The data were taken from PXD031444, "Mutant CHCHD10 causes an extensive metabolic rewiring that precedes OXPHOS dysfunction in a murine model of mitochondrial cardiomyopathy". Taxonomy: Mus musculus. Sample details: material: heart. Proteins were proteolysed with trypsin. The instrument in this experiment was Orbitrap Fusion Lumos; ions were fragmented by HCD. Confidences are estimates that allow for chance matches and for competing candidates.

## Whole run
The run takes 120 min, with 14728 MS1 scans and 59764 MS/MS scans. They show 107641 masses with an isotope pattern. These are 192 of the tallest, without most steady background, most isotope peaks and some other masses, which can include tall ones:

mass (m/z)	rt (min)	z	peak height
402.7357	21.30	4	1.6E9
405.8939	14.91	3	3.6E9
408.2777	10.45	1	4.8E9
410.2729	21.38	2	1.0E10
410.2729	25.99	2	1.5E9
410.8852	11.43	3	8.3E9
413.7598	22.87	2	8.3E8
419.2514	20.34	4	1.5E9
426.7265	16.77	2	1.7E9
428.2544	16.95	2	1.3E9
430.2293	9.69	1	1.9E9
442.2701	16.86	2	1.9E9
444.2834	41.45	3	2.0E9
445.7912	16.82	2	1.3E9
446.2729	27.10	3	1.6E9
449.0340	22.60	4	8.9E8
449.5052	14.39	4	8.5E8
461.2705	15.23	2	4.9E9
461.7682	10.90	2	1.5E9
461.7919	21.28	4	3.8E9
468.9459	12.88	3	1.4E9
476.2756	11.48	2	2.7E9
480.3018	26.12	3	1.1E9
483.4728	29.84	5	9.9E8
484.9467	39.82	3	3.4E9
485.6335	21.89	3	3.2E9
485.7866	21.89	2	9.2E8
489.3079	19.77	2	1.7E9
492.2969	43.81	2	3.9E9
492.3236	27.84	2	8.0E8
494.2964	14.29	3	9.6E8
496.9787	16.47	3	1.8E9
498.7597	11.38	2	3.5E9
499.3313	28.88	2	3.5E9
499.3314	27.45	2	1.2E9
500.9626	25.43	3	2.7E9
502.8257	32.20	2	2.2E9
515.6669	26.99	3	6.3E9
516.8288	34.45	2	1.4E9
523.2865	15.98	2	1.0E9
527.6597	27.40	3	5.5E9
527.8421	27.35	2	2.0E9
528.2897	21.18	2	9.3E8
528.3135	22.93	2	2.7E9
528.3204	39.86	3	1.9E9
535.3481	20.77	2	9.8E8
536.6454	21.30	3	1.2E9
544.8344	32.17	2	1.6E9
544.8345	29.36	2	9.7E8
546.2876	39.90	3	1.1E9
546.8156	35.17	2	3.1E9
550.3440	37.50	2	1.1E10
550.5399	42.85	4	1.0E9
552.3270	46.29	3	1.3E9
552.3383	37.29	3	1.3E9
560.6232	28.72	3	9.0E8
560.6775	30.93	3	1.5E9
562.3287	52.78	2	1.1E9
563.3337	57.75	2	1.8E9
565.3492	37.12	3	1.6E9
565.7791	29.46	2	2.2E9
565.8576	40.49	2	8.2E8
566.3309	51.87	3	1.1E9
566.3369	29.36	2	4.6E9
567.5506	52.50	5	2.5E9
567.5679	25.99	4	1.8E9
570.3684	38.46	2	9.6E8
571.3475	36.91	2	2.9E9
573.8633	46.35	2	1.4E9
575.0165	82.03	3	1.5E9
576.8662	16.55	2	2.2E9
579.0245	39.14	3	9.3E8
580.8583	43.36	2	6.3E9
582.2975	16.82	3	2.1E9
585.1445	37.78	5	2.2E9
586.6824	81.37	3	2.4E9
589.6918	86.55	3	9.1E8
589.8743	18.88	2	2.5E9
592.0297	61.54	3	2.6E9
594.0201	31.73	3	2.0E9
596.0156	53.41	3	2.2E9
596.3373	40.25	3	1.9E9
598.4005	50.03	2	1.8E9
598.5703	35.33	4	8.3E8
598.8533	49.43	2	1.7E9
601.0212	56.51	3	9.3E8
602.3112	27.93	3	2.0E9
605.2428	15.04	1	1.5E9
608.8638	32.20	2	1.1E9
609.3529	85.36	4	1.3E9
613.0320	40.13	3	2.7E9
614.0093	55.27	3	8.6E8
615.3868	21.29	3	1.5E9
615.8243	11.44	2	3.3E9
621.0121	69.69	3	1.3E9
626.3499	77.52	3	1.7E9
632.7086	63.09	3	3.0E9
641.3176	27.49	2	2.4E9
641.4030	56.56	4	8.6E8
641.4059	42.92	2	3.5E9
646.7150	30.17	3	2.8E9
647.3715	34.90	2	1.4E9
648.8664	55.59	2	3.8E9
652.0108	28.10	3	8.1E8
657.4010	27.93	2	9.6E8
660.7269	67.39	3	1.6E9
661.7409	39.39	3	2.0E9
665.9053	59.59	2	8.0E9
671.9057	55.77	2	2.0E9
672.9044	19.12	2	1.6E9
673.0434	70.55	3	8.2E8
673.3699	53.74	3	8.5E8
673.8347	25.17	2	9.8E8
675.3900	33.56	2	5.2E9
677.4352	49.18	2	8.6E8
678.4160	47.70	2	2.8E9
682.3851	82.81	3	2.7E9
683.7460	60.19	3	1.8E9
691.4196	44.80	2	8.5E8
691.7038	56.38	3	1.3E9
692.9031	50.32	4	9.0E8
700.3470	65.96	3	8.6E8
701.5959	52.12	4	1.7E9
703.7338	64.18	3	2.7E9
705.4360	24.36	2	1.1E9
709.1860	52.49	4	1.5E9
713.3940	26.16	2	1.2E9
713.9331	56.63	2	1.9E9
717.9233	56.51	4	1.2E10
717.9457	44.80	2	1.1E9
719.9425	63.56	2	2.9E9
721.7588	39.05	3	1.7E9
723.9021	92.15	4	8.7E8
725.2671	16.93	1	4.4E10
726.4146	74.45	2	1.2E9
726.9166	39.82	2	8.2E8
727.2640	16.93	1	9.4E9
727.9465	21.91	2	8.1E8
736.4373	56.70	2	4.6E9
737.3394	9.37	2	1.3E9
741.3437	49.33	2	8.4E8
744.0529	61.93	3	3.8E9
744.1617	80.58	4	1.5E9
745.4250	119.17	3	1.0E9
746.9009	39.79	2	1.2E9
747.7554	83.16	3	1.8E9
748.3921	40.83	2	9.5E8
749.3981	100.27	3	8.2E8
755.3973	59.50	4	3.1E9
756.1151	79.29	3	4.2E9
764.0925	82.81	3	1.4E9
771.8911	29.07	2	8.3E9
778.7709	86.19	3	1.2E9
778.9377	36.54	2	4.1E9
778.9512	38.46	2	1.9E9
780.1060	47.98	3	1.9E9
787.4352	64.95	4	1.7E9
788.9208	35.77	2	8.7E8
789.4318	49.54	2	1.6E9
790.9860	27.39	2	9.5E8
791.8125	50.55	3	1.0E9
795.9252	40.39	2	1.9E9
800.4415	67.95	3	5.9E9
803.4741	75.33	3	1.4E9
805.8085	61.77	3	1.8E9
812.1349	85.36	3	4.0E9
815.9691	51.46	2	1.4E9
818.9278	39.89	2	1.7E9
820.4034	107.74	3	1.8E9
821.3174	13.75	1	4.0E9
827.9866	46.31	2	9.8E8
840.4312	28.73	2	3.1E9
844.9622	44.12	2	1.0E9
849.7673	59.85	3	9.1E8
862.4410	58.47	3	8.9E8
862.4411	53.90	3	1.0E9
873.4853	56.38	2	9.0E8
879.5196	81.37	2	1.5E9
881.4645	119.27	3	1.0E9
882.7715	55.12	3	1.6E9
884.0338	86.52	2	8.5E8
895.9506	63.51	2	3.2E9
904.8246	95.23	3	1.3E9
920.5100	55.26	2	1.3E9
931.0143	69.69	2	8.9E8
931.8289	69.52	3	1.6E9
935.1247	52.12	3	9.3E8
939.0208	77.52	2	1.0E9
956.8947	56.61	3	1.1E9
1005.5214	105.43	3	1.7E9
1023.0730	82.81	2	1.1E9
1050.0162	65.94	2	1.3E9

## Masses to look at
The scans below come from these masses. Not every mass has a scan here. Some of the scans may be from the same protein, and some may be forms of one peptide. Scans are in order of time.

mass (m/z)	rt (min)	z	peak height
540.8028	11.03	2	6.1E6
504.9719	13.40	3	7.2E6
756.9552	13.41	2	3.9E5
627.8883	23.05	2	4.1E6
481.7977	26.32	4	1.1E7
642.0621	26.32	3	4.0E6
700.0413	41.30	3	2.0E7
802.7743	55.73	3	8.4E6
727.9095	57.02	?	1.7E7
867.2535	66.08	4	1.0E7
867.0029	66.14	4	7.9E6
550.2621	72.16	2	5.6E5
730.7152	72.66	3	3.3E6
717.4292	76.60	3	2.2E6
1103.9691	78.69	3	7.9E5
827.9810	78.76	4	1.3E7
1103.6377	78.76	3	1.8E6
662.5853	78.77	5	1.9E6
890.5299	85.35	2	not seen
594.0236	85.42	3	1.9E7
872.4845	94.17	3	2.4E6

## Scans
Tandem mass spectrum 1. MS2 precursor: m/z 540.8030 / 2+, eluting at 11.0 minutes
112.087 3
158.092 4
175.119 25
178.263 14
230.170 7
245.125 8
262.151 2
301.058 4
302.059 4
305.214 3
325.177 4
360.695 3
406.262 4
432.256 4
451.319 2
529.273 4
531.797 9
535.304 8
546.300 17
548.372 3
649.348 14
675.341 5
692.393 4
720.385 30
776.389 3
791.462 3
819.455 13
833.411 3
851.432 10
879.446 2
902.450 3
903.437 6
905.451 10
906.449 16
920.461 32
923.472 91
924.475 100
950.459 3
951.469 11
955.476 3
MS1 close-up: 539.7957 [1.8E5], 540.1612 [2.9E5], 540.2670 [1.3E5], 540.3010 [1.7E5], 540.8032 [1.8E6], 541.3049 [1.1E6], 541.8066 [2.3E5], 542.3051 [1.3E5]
Explained peaks: 112.087: imm R-NH3, 158.092: y1-NH3, 175.119: y1, 245.125: y2-NH3, 262.151: y2, 305.214: cleaved tag, 406.262: b1, 432.256: y4, 529.273: y5-NH3, 531.797: p-H2O^2, 535.304: b2, 546.300: y5, 649.348: b3, 675.341: y6, 692.393: a4, 720.385: b4, 791.462: a5, 819.455: b5
Likeliest peptide: (tmtpro)-TENAVSR (confidence 99%)
Protein: Isoleucine--tRNA ligase, cytoplasmic (Iars1, Q8BU30)

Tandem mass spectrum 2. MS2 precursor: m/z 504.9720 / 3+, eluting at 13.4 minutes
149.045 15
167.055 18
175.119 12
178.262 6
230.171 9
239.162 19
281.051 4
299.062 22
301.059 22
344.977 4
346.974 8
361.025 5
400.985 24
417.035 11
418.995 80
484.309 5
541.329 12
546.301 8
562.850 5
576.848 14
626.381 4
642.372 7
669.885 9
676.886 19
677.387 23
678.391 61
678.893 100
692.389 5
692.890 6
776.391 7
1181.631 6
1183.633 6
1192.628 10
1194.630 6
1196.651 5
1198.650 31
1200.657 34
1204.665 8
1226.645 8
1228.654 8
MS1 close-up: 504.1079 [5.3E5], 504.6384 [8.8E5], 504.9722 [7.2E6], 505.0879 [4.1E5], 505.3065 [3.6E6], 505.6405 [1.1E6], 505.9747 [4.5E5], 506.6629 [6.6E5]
Explained peaks: 175.119: y1, 484.309: b3^2, 541.329: b4^2, 546.301: y5, 576.848: b5^2, 626.381: b6^2, 776.391: y7
Likeliest peptide: (tmtpro)-K(tmtpro)TENAVSR (confidence 90%)
Protein: Isoleucine--tRNA ligase, cytoplasmic (Iars1, Q8BU30)

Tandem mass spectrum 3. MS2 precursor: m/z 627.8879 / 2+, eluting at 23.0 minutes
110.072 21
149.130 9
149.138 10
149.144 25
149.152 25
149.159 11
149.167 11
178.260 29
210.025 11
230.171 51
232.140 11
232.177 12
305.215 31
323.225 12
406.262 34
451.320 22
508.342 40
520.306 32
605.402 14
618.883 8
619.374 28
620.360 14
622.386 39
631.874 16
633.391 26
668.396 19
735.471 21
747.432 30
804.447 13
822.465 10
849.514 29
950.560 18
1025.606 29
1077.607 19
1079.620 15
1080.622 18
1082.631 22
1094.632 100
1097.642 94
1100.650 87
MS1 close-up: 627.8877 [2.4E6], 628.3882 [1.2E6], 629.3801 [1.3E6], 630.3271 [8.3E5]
Explained peaks: no assignments
Likeliest peptide: unknown

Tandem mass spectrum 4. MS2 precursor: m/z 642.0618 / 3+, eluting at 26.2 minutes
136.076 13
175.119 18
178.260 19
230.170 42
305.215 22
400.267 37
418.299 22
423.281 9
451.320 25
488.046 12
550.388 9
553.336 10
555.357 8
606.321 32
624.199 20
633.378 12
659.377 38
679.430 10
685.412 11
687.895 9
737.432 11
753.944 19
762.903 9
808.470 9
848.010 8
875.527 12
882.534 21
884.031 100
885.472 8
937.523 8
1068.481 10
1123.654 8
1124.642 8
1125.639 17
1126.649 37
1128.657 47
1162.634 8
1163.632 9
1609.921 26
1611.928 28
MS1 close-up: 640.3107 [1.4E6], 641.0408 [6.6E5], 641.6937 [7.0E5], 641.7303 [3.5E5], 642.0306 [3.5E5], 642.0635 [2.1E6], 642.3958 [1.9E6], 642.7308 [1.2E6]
Explained peaks: 305.215: cleaved tag, 418.299: b1, 451.320: y1, 550.388: y2, 555.357: b2, 679.430: y3, 685.412: y6^2, 687.895: b6^2, 737.432: b7^2, 753.944: y7^2, 808.470: y4, 937.523: y5
Likeliest peptide: (tmtpro)-LHK(tmtpro)EEEVK(tmtpro) (confidence 99%)
Protein: Isoleucine--tRNA ligase, cytoplasmic (Iars1, Q8BU30)

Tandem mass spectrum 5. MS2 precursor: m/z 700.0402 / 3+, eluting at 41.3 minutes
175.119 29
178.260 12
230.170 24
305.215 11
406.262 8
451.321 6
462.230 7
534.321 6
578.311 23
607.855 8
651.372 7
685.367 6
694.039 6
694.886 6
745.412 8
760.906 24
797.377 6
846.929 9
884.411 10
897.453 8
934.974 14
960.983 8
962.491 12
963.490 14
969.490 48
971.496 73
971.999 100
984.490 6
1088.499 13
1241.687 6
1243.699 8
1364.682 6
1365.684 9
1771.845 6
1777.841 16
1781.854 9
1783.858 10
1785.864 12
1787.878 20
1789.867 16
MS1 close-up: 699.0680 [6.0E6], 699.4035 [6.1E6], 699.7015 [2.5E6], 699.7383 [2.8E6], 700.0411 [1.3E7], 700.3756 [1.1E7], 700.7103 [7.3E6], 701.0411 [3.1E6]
Explained peaks: 175.119: y1, 305.215: cleaved tag, 406.262: b1, 462.230: y4, 534.321: b5^2, 578.311: b3, 607.855: b6^2, 651.372: b7^2, 694.039: p-H2O^3, 694.886: b8^2, 745.412: b9^2, 760.906: y11^2, 797.377: y7, 846.929: y13^2, 884.411: y8, 1088.499: y10
Likeliest peptide: (tmtpro)-TGDK(tmtpro)GFSSTFTGER (confidence 99%)
Protein: Corrinoid adenosyltransferase MMAB (Mmab, Q9D273)

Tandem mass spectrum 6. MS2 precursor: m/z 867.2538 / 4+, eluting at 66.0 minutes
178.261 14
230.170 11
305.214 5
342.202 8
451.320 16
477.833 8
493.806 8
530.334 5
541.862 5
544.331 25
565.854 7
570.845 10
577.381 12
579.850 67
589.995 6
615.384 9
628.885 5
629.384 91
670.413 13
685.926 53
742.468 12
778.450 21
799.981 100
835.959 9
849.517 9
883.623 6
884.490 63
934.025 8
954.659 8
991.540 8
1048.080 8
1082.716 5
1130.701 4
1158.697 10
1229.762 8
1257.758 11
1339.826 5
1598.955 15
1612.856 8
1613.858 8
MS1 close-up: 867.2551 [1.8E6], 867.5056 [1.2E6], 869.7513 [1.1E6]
Explained peaks: 305.214: cleaved tag, 342.202: int. LLD, 451.320: y1, 477.833: y3^2, 493.806: b7^2, 541.862: y4^2, 544.331: b8^2, 570.845: b9-H2O^2, 577.381: y5^2, 579.850: b9^2, 589.995: y11^3, 629.384: b10^2, 670.413: y7^2, 685.926: b11^2, 742.468: b12^2, 778.450: y9^2, 799.981: b13^2, 835.959: y10^2, 849.517: b14^2, 883.623: y2, 884.490: y11^2, 934.025: y12^2, 954.659: y3, 991.540: y13^2, 1048.080: y14^2, 1082.716: y4, 1130.701: a9, 1158.697: b9, 1229.762: a10, 1257.758: b10, 1339.826: y7, 1598.955: b13
Likeliest peptide: (tmtpro)-RLVGQGATAVLLDVPDSEGEAQAK(tmtpro)K(tmtpro) with an M+1 precursor (confidence 99%)
Protein: a variant or close relative of 3-hydroxyacyl-CoA dehydrogenase type-2 (Hsd17b10, O08756)

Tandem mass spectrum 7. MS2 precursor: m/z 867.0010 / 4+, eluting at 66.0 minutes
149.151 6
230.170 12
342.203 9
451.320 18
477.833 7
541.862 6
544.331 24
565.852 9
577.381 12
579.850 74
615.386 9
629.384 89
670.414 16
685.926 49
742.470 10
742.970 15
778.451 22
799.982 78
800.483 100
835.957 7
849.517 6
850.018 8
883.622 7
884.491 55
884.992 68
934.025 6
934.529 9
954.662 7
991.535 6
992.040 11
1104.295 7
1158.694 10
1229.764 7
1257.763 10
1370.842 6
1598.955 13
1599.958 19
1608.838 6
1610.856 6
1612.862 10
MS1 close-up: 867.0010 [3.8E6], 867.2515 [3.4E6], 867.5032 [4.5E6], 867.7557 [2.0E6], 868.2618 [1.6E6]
Explained peaks: 342.203: int. LLD, 451.320: y1, 477.833: y3^2, 541.862: y4^2, 544.331: b8^2, 577.381: y5^2, 579.850: b9^2, 629.384: b10^2, 670.414: y7^2, 685.926: b11^2, 742.470: b12^2, 742.970: b12^2 isotope, 778.451: y9^2, 799.982: b13^2, 800.483: b13^2 isotope, 835.957: y10^2, 849.517: b14^2, 850.018: b14^2 isotope, 883.622: y2, 884.491: y11^2, 884.992: y11^2 isotope, 934.025: y12^2, 934.529: y12^2 isotope, 954.662: y3, 991.535: y13^2, 992.040: y13^2 isotope, 1158.694: b9, 1229.764: a10, 1257.763: b10, 1370.842: b11, 1598.955: b13, 1599.958: b13 isotope
Likeliest peptide: (tmtpro)-RLVGQGATAVLLDVPDSEGEAQAK(tmtpro)K(tmtpro) (confidence 99%)
Protein: a variant or close relative of 3-hydroxyacyl-CoA dehydrogenase type-2 (Hsd17b10, O08756)

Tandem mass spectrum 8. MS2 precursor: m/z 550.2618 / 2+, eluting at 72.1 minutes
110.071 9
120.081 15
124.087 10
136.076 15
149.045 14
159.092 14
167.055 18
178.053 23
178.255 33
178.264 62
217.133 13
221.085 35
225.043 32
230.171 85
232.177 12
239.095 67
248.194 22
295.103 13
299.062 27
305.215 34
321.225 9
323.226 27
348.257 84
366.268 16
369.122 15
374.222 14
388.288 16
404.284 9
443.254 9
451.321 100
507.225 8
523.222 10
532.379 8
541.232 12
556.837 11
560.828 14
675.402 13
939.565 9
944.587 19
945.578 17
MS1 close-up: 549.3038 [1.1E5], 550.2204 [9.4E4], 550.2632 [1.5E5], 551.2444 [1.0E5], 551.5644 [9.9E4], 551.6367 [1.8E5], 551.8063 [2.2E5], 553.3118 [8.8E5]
Explained peaks: no assignments
Likeliest peptide: unassigned

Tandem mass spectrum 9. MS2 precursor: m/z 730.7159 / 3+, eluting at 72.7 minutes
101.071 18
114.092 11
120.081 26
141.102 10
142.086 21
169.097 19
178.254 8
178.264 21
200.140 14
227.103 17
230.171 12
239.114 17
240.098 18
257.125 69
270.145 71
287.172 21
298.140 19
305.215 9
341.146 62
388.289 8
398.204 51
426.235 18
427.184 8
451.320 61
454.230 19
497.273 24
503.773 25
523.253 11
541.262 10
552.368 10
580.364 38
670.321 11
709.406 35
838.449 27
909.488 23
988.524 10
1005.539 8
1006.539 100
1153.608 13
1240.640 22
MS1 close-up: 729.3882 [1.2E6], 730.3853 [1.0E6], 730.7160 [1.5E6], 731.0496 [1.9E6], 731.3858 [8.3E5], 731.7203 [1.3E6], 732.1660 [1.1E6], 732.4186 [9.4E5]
Explained peaks: 101.071: imm Q, 114.092: a1, 120.081: imm F, 141.102: int. PA-CO, 142.086: b1, 169.097: int. PA, 227.103: int. PE, 257.125: int. QQ, 270.145: b2, 298.140: int. PAE, 305.215: cleaved tag, 341.146: int. PEN, 398.204: b3, 427.184: int. PAEE, 451.320: y1, 454.230: int. QVPE, 497.273: b4, 503.773: y6^2, 541.262: int. PENIS, 580.364: y2, 709.406: y3, 838.449: y4, 909.488: y5, 988.524: y6-H2O, 1006.539: y6, 1153.608: y7, 1240.640: y8
Likeliest peptide: (ac)-VQQVPENISFPAEEEK(tmtpro) (confidence 99%)
Protein: Isoleucine--tRNA ligase, cytoplasmic (Iars1, Q8BU30)

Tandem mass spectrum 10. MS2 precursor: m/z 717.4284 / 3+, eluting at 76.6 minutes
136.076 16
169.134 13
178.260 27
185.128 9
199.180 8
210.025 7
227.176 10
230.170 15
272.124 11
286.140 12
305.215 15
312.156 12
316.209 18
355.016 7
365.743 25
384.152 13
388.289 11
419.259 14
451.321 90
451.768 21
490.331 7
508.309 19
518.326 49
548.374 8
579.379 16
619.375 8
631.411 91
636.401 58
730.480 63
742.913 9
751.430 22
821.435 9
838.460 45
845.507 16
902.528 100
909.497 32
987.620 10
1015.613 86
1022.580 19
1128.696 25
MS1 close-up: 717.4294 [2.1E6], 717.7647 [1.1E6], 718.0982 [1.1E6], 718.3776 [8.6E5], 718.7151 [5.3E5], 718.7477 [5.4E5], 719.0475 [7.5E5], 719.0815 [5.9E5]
Explained peaks: 185.128: int. LA, 199.180: int. LI-CO, 227.176: int. LI, 272.124: int. VN(deam)G, 286.140: int. N(deam)GL, 305.215: cleaved tag, 419.259: b1, 451.321: y1, 490.331: a2, 518.326: b2, 579.379: y2, 619.375: y3-NH3, 631.411: b3, 636.401: y3, 730.480: b4, 751.430: y4, 821.435: y5-NH3, 838.460: y5, 845.507: b5, 902.528: b6, 909.497: y6, 987.620: a7, 1015.613: b7, 1022.580: y7, 1128.696: b8
Likeliest peptide: (tmtpro)-NVIVN(deam)GLILASDGQK(tmtpro) (confidence 99%)
Protein: Isoleucine--tRNA ligase, cytoplasmic (Iars1, Q8BU30)

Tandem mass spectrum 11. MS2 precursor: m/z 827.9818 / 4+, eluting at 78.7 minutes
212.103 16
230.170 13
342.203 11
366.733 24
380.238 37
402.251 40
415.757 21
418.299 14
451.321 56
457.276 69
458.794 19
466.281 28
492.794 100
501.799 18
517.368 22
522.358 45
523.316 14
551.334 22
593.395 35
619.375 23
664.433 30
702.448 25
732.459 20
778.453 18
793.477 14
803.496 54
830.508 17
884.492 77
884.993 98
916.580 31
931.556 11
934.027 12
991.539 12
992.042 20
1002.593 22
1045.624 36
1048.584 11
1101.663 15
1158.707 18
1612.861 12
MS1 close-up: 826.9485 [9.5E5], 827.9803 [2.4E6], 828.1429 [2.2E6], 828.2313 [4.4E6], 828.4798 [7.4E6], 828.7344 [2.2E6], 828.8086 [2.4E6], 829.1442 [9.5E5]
Compared with scan 7, this peptide measures about 156.08 Da lighter. The peaks in common include scan 7's y1, y9^2, y11^2, y12^2 and y13^2. Shifted by that mass: that scan's b10 to 1101.663 (b9 here).
Explained peaks: 342.203: int. LLD, 418.299: b1, 451.321: y1, 517.368: b2, 702.448: b4, 778.453: y9^2, 830.508: b6, 884.492: y11^2, 884.993: y11^2 isotope, 931.556: b7, 934.027: y12^2, 991.539: y13^2, 992.042: y13^2 isotope, 1002.593: b8, 1101.663: b9
Likeliest peptide: (tmtpro)-LVGQGATAVLLDVPDSEGEAQAK(tmtpro)K(tmtpro) (confidence 98%)
Protein: a variant or close relative of 3-hydroxyacyl-CoA dehydrogenase type-2 (Hsd17b10, O08756)

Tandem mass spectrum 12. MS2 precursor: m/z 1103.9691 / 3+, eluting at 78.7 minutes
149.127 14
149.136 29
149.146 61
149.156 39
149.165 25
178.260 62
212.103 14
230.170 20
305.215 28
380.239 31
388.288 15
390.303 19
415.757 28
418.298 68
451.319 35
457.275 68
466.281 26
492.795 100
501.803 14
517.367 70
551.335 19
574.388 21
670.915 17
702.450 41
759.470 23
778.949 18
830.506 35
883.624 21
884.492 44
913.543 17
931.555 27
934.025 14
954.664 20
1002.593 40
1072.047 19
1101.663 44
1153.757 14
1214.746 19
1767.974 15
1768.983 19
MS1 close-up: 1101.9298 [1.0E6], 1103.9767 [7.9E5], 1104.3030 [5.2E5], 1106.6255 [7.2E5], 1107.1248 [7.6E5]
Explained peaks: 305.215: cleaved tag, 390.303: a1, 418.298: b1, 451.319: y1, 517.367: b2, 574.388: b3, 702.450: b4, 759.470: b5, 830.506: b6, 883.624: y2, 884.492: y11^2, 913.543: b7-H2O, 931.555: b7, 934.025: y12^2, 954.664: y3, 1002.593: b8, 1101.663: b9, 1153.757: y5, 1214.746: b10, 1767.974: y11, 1768.983: y11 isotope
Likeliest peptide: (tmtpro)-LVGQGATAVLLDVPDSEGEAQAK(tmtpro)K(tmtpro) with an M+1 precursor (confidence 99%)
Protein: a variant or close relative of 3-hydroxyacyl-CoA dehydrogenase type-2 (Hsd17b10, O08756)

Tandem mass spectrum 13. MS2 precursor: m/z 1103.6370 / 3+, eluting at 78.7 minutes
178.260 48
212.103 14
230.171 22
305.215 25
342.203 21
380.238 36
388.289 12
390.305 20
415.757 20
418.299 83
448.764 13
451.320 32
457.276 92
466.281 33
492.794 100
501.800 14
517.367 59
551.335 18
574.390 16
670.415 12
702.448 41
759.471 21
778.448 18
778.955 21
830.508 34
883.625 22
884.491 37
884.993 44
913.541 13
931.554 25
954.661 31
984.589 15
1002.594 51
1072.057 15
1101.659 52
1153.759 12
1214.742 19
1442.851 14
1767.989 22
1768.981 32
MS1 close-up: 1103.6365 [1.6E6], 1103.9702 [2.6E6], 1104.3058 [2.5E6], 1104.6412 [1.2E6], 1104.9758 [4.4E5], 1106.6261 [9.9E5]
Same neutral mass as scan 11, in a different charge state and at about the same time. Shared peaks include that scan's b4, b6, b7, b8, b9, y1, y9^2 and y11^2.
Explained peaks: 305.215: cleaved tag, 342.203: int. LLD, 390.305: a1, 418.299: b1, 451.320: y1, 517.367: b2, 574.390: b3, 670.415: y7^2, 702.448: b4, 759.471: b5, 778.448: y9^2, 778.955: y9^2 isotope, 830.508: b6, 883.625: y2, 884.491: y11^2, 884.993: y11^2 isotope, 913.541: b7-H2O, 931.554: b7, 954.661: y3, 984.589: b8-H2O, 1002.594: b8, 1101.659: b9, 1153.759: y5, 1214.742: b10, 1442.851: b12, 1767.989: y11, 1768.981: y11 isotope
Likeliest peptide: (tmtpro)-LVGQGATAVLLDVPDSEGEAQAK(tmtpro)K(tmtpro) (confidence 99%)
Protein: a variant or close relative of 3-hydroxyacyl-CoA dehydrogenase type-2 (Hsd17b10, O08756)

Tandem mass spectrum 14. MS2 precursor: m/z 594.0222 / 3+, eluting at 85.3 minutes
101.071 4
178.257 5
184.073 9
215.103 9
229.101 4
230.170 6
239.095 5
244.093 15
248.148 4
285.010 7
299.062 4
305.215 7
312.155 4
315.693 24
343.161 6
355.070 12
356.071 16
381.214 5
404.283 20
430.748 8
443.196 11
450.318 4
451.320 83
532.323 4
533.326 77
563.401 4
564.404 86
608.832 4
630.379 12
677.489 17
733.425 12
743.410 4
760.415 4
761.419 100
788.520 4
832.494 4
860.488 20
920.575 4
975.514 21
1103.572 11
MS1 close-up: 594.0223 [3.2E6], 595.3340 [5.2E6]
Explained peaks: 101.071: imm Q, 215.103: int. VD, 229.101: int. PM, 244.093: int. DQ, 305.215: cleaved tag, 343.161: int. VDQ, 404.283: b1, 443.196: int. PMVD, 451.320: y1, 533.326: b2, 564.404: y2, 630.379: b3, 677.489: y3, 733.425: a4, 743.410: b4-H2O, 761.419: b4, 788.520: y4-NH3, 832.494: a5, 860.488: b5, 920.575: y5, 975.514: b6, 1103.572: b7
Likeliest peptide: (tmtpro)-VEPMVDQLLK(tmtpro) (confidence 99%)
Protein: Isoleucine--tRNA ligase, cytoplasmic (Iars1, Q8BU30)

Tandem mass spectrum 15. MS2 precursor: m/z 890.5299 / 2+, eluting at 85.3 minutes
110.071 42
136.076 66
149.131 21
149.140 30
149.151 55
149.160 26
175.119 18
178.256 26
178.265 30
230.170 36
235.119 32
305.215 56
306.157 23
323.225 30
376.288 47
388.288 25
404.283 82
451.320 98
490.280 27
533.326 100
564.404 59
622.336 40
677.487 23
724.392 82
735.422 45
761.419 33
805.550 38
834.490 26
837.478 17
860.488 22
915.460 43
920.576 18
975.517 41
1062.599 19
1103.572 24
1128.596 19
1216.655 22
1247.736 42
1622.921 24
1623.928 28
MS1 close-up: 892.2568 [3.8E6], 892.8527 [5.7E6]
The same neutral mass as scan 14, in a different charge state and at about the same time. Shared peaks include that scan's b4, b5, b6, b7, y1, y2, y3 and y5.
Explained peaks: 305.215: cleaved tag, 376.288: a1, 404.283: b1, 451.320: y1, 533.326: b2, 564.404: y2, 677.487: y3, 761.419: b4, 805.550: y4, 860.488: b5, 920.576: y5, 975.517: b6, 1103.572: b7, 1216.655: b8, 1247.736: y8
Likeliest peptide: (tmtpro)-VEPMVDQLLK(tmtpro) (confidence 99%)
Protein: Isoleucine--tRNA ligase, cytoplasmic (Iars1, Q8BU30)

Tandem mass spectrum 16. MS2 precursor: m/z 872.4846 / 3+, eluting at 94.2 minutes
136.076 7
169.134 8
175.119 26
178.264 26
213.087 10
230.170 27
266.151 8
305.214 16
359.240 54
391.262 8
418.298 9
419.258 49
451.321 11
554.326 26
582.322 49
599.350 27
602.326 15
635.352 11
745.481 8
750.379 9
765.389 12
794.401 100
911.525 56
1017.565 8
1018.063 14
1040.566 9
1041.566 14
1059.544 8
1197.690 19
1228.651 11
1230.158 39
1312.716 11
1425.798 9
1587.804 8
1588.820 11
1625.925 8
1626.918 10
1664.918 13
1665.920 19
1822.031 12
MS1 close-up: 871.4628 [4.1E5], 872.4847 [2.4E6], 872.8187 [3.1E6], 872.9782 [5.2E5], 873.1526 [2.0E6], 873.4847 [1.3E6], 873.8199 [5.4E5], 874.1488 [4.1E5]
Explained peaks: 136.076: imm Y, 175.119: y1, 213.087: int. PD, 305.214: cleaved tag, 359.240: y3, 391.262: a1, 419.258: b1, 554.326: a2, 582.322: b2, 599.350: y8^2, 602.326: y6, 765.389: y7, 794.401: b4, 911.525: y14^2, 1017.565: y16^2, 1018.063: y16^2 isotope, 1059.544: b7-H2O, 1197.690: y8, 1312.716: y9, 1425.798: y10, 1625.925: y12, 1626.918: y12 isotope, 1822.031: y14
Likeliest peptide: (tmtpro)-NYPDPVSIIDK(tmtpro)YGADALR (confidence 99%)
Protein: Isoleucine--tRNA ligase, cytoplasmic (Iars1, Q8BU30)

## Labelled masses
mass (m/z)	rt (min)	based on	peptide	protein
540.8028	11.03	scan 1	(tmtpro)-TENAVSR	Iars1
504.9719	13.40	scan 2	(tmtpro)-K(tmtpro)TENAVSR	Iars1
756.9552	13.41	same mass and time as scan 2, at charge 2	(tmtpro)-K(tmtpro)TENAVSR	Iars1
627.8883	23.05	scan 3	not assigned	-
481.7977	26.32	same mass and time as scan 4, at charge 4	(tmtpro)-LHK(tmtpro)EEEVK(tmtpro)	Iars1
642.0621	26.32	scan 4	(tmtpro)-LHK(tmtpro)EEEVK(tmtpro)	Iars1
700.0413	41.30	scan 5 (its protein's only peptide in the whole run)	(tmtpro)-TGDK(tmtpro)GFSSTFTGER	Mmab (rests on one peptide)
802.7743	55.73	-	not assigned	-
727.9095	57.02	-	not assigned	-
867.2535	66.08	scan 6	(tmtpro)-RLVGQGATAVLLDVPDSEGEAQAK(tmtpro)K(tmtpro) with an M+1 precursor	a variant or close relative of Hsd17b10
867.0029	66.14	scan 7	(tmtpro)-RLVGQGATAVLLDVPDSEGEAQAK(tmtpro)K(tmtpro)	a variant or close relative of Hsd17b10
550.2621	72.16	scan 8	not assigned	-
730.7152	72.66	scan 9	(ac)-VQQVPENISFPAEEEK(tmtpro)	Iars1
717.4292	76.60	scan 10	(tmtpro)-NVIVN(deam)GLILASDGQK(tmtpro)	Iars1
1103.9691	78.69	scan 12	(tmtpro)-LVGQGATAVLLDVPDSEGEAQAK(tmtpro)K(tmtpro) with an M+1 precursor	a variant or close relative of Hsd17b10
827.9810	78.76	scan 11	(tmtpro)-LVGQGATAVLLDVPDSEGEAQAK(tmtpro)K(tmtpro)	a variant or close relative of Hsd17b10
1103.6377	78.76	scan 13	(tmtpro)-LVGQGATAVLLDVPDSEGEAQAK(tmtpro)K(tmtpro)	a variant or close relative of Hsd17b10
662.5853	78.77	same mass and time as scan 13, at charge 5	(tmtpro)-LVGQGATAVLLDVPDSEGEAQAK(tmtpro)K(tmtpro)	a variant or close relative of Hsd17b10
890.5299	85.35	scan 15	(tmtpro)-VEPMVDQLLK(tmtpro)	Iars1
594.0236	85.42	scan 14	(tmtpro)-VEPMVDQLLK(tmtpro)	Iars1
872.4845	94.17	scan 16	(tmtpro)-NYPDPVSIIDK(tmtpro)YGADALR	Iars1

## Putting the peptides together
- Scans 1, 2, 4, 9, 10, 14, 15 and 16: 7 peptides of Isoleucine--tRNA ligase, cytoplasmic (Iars1, Q8BU30). These scans cover residues 2-17, 419-428, 586-600, 607-624, 670-677 and 817-824 of its 1262 residues.
- Scans 6, 7, 11, 12 and 13: 2 peptides of 3-hydroxyacyl-CoA dehydrogenase type-2 (Hsd17b10, O08756) or of its close relatives.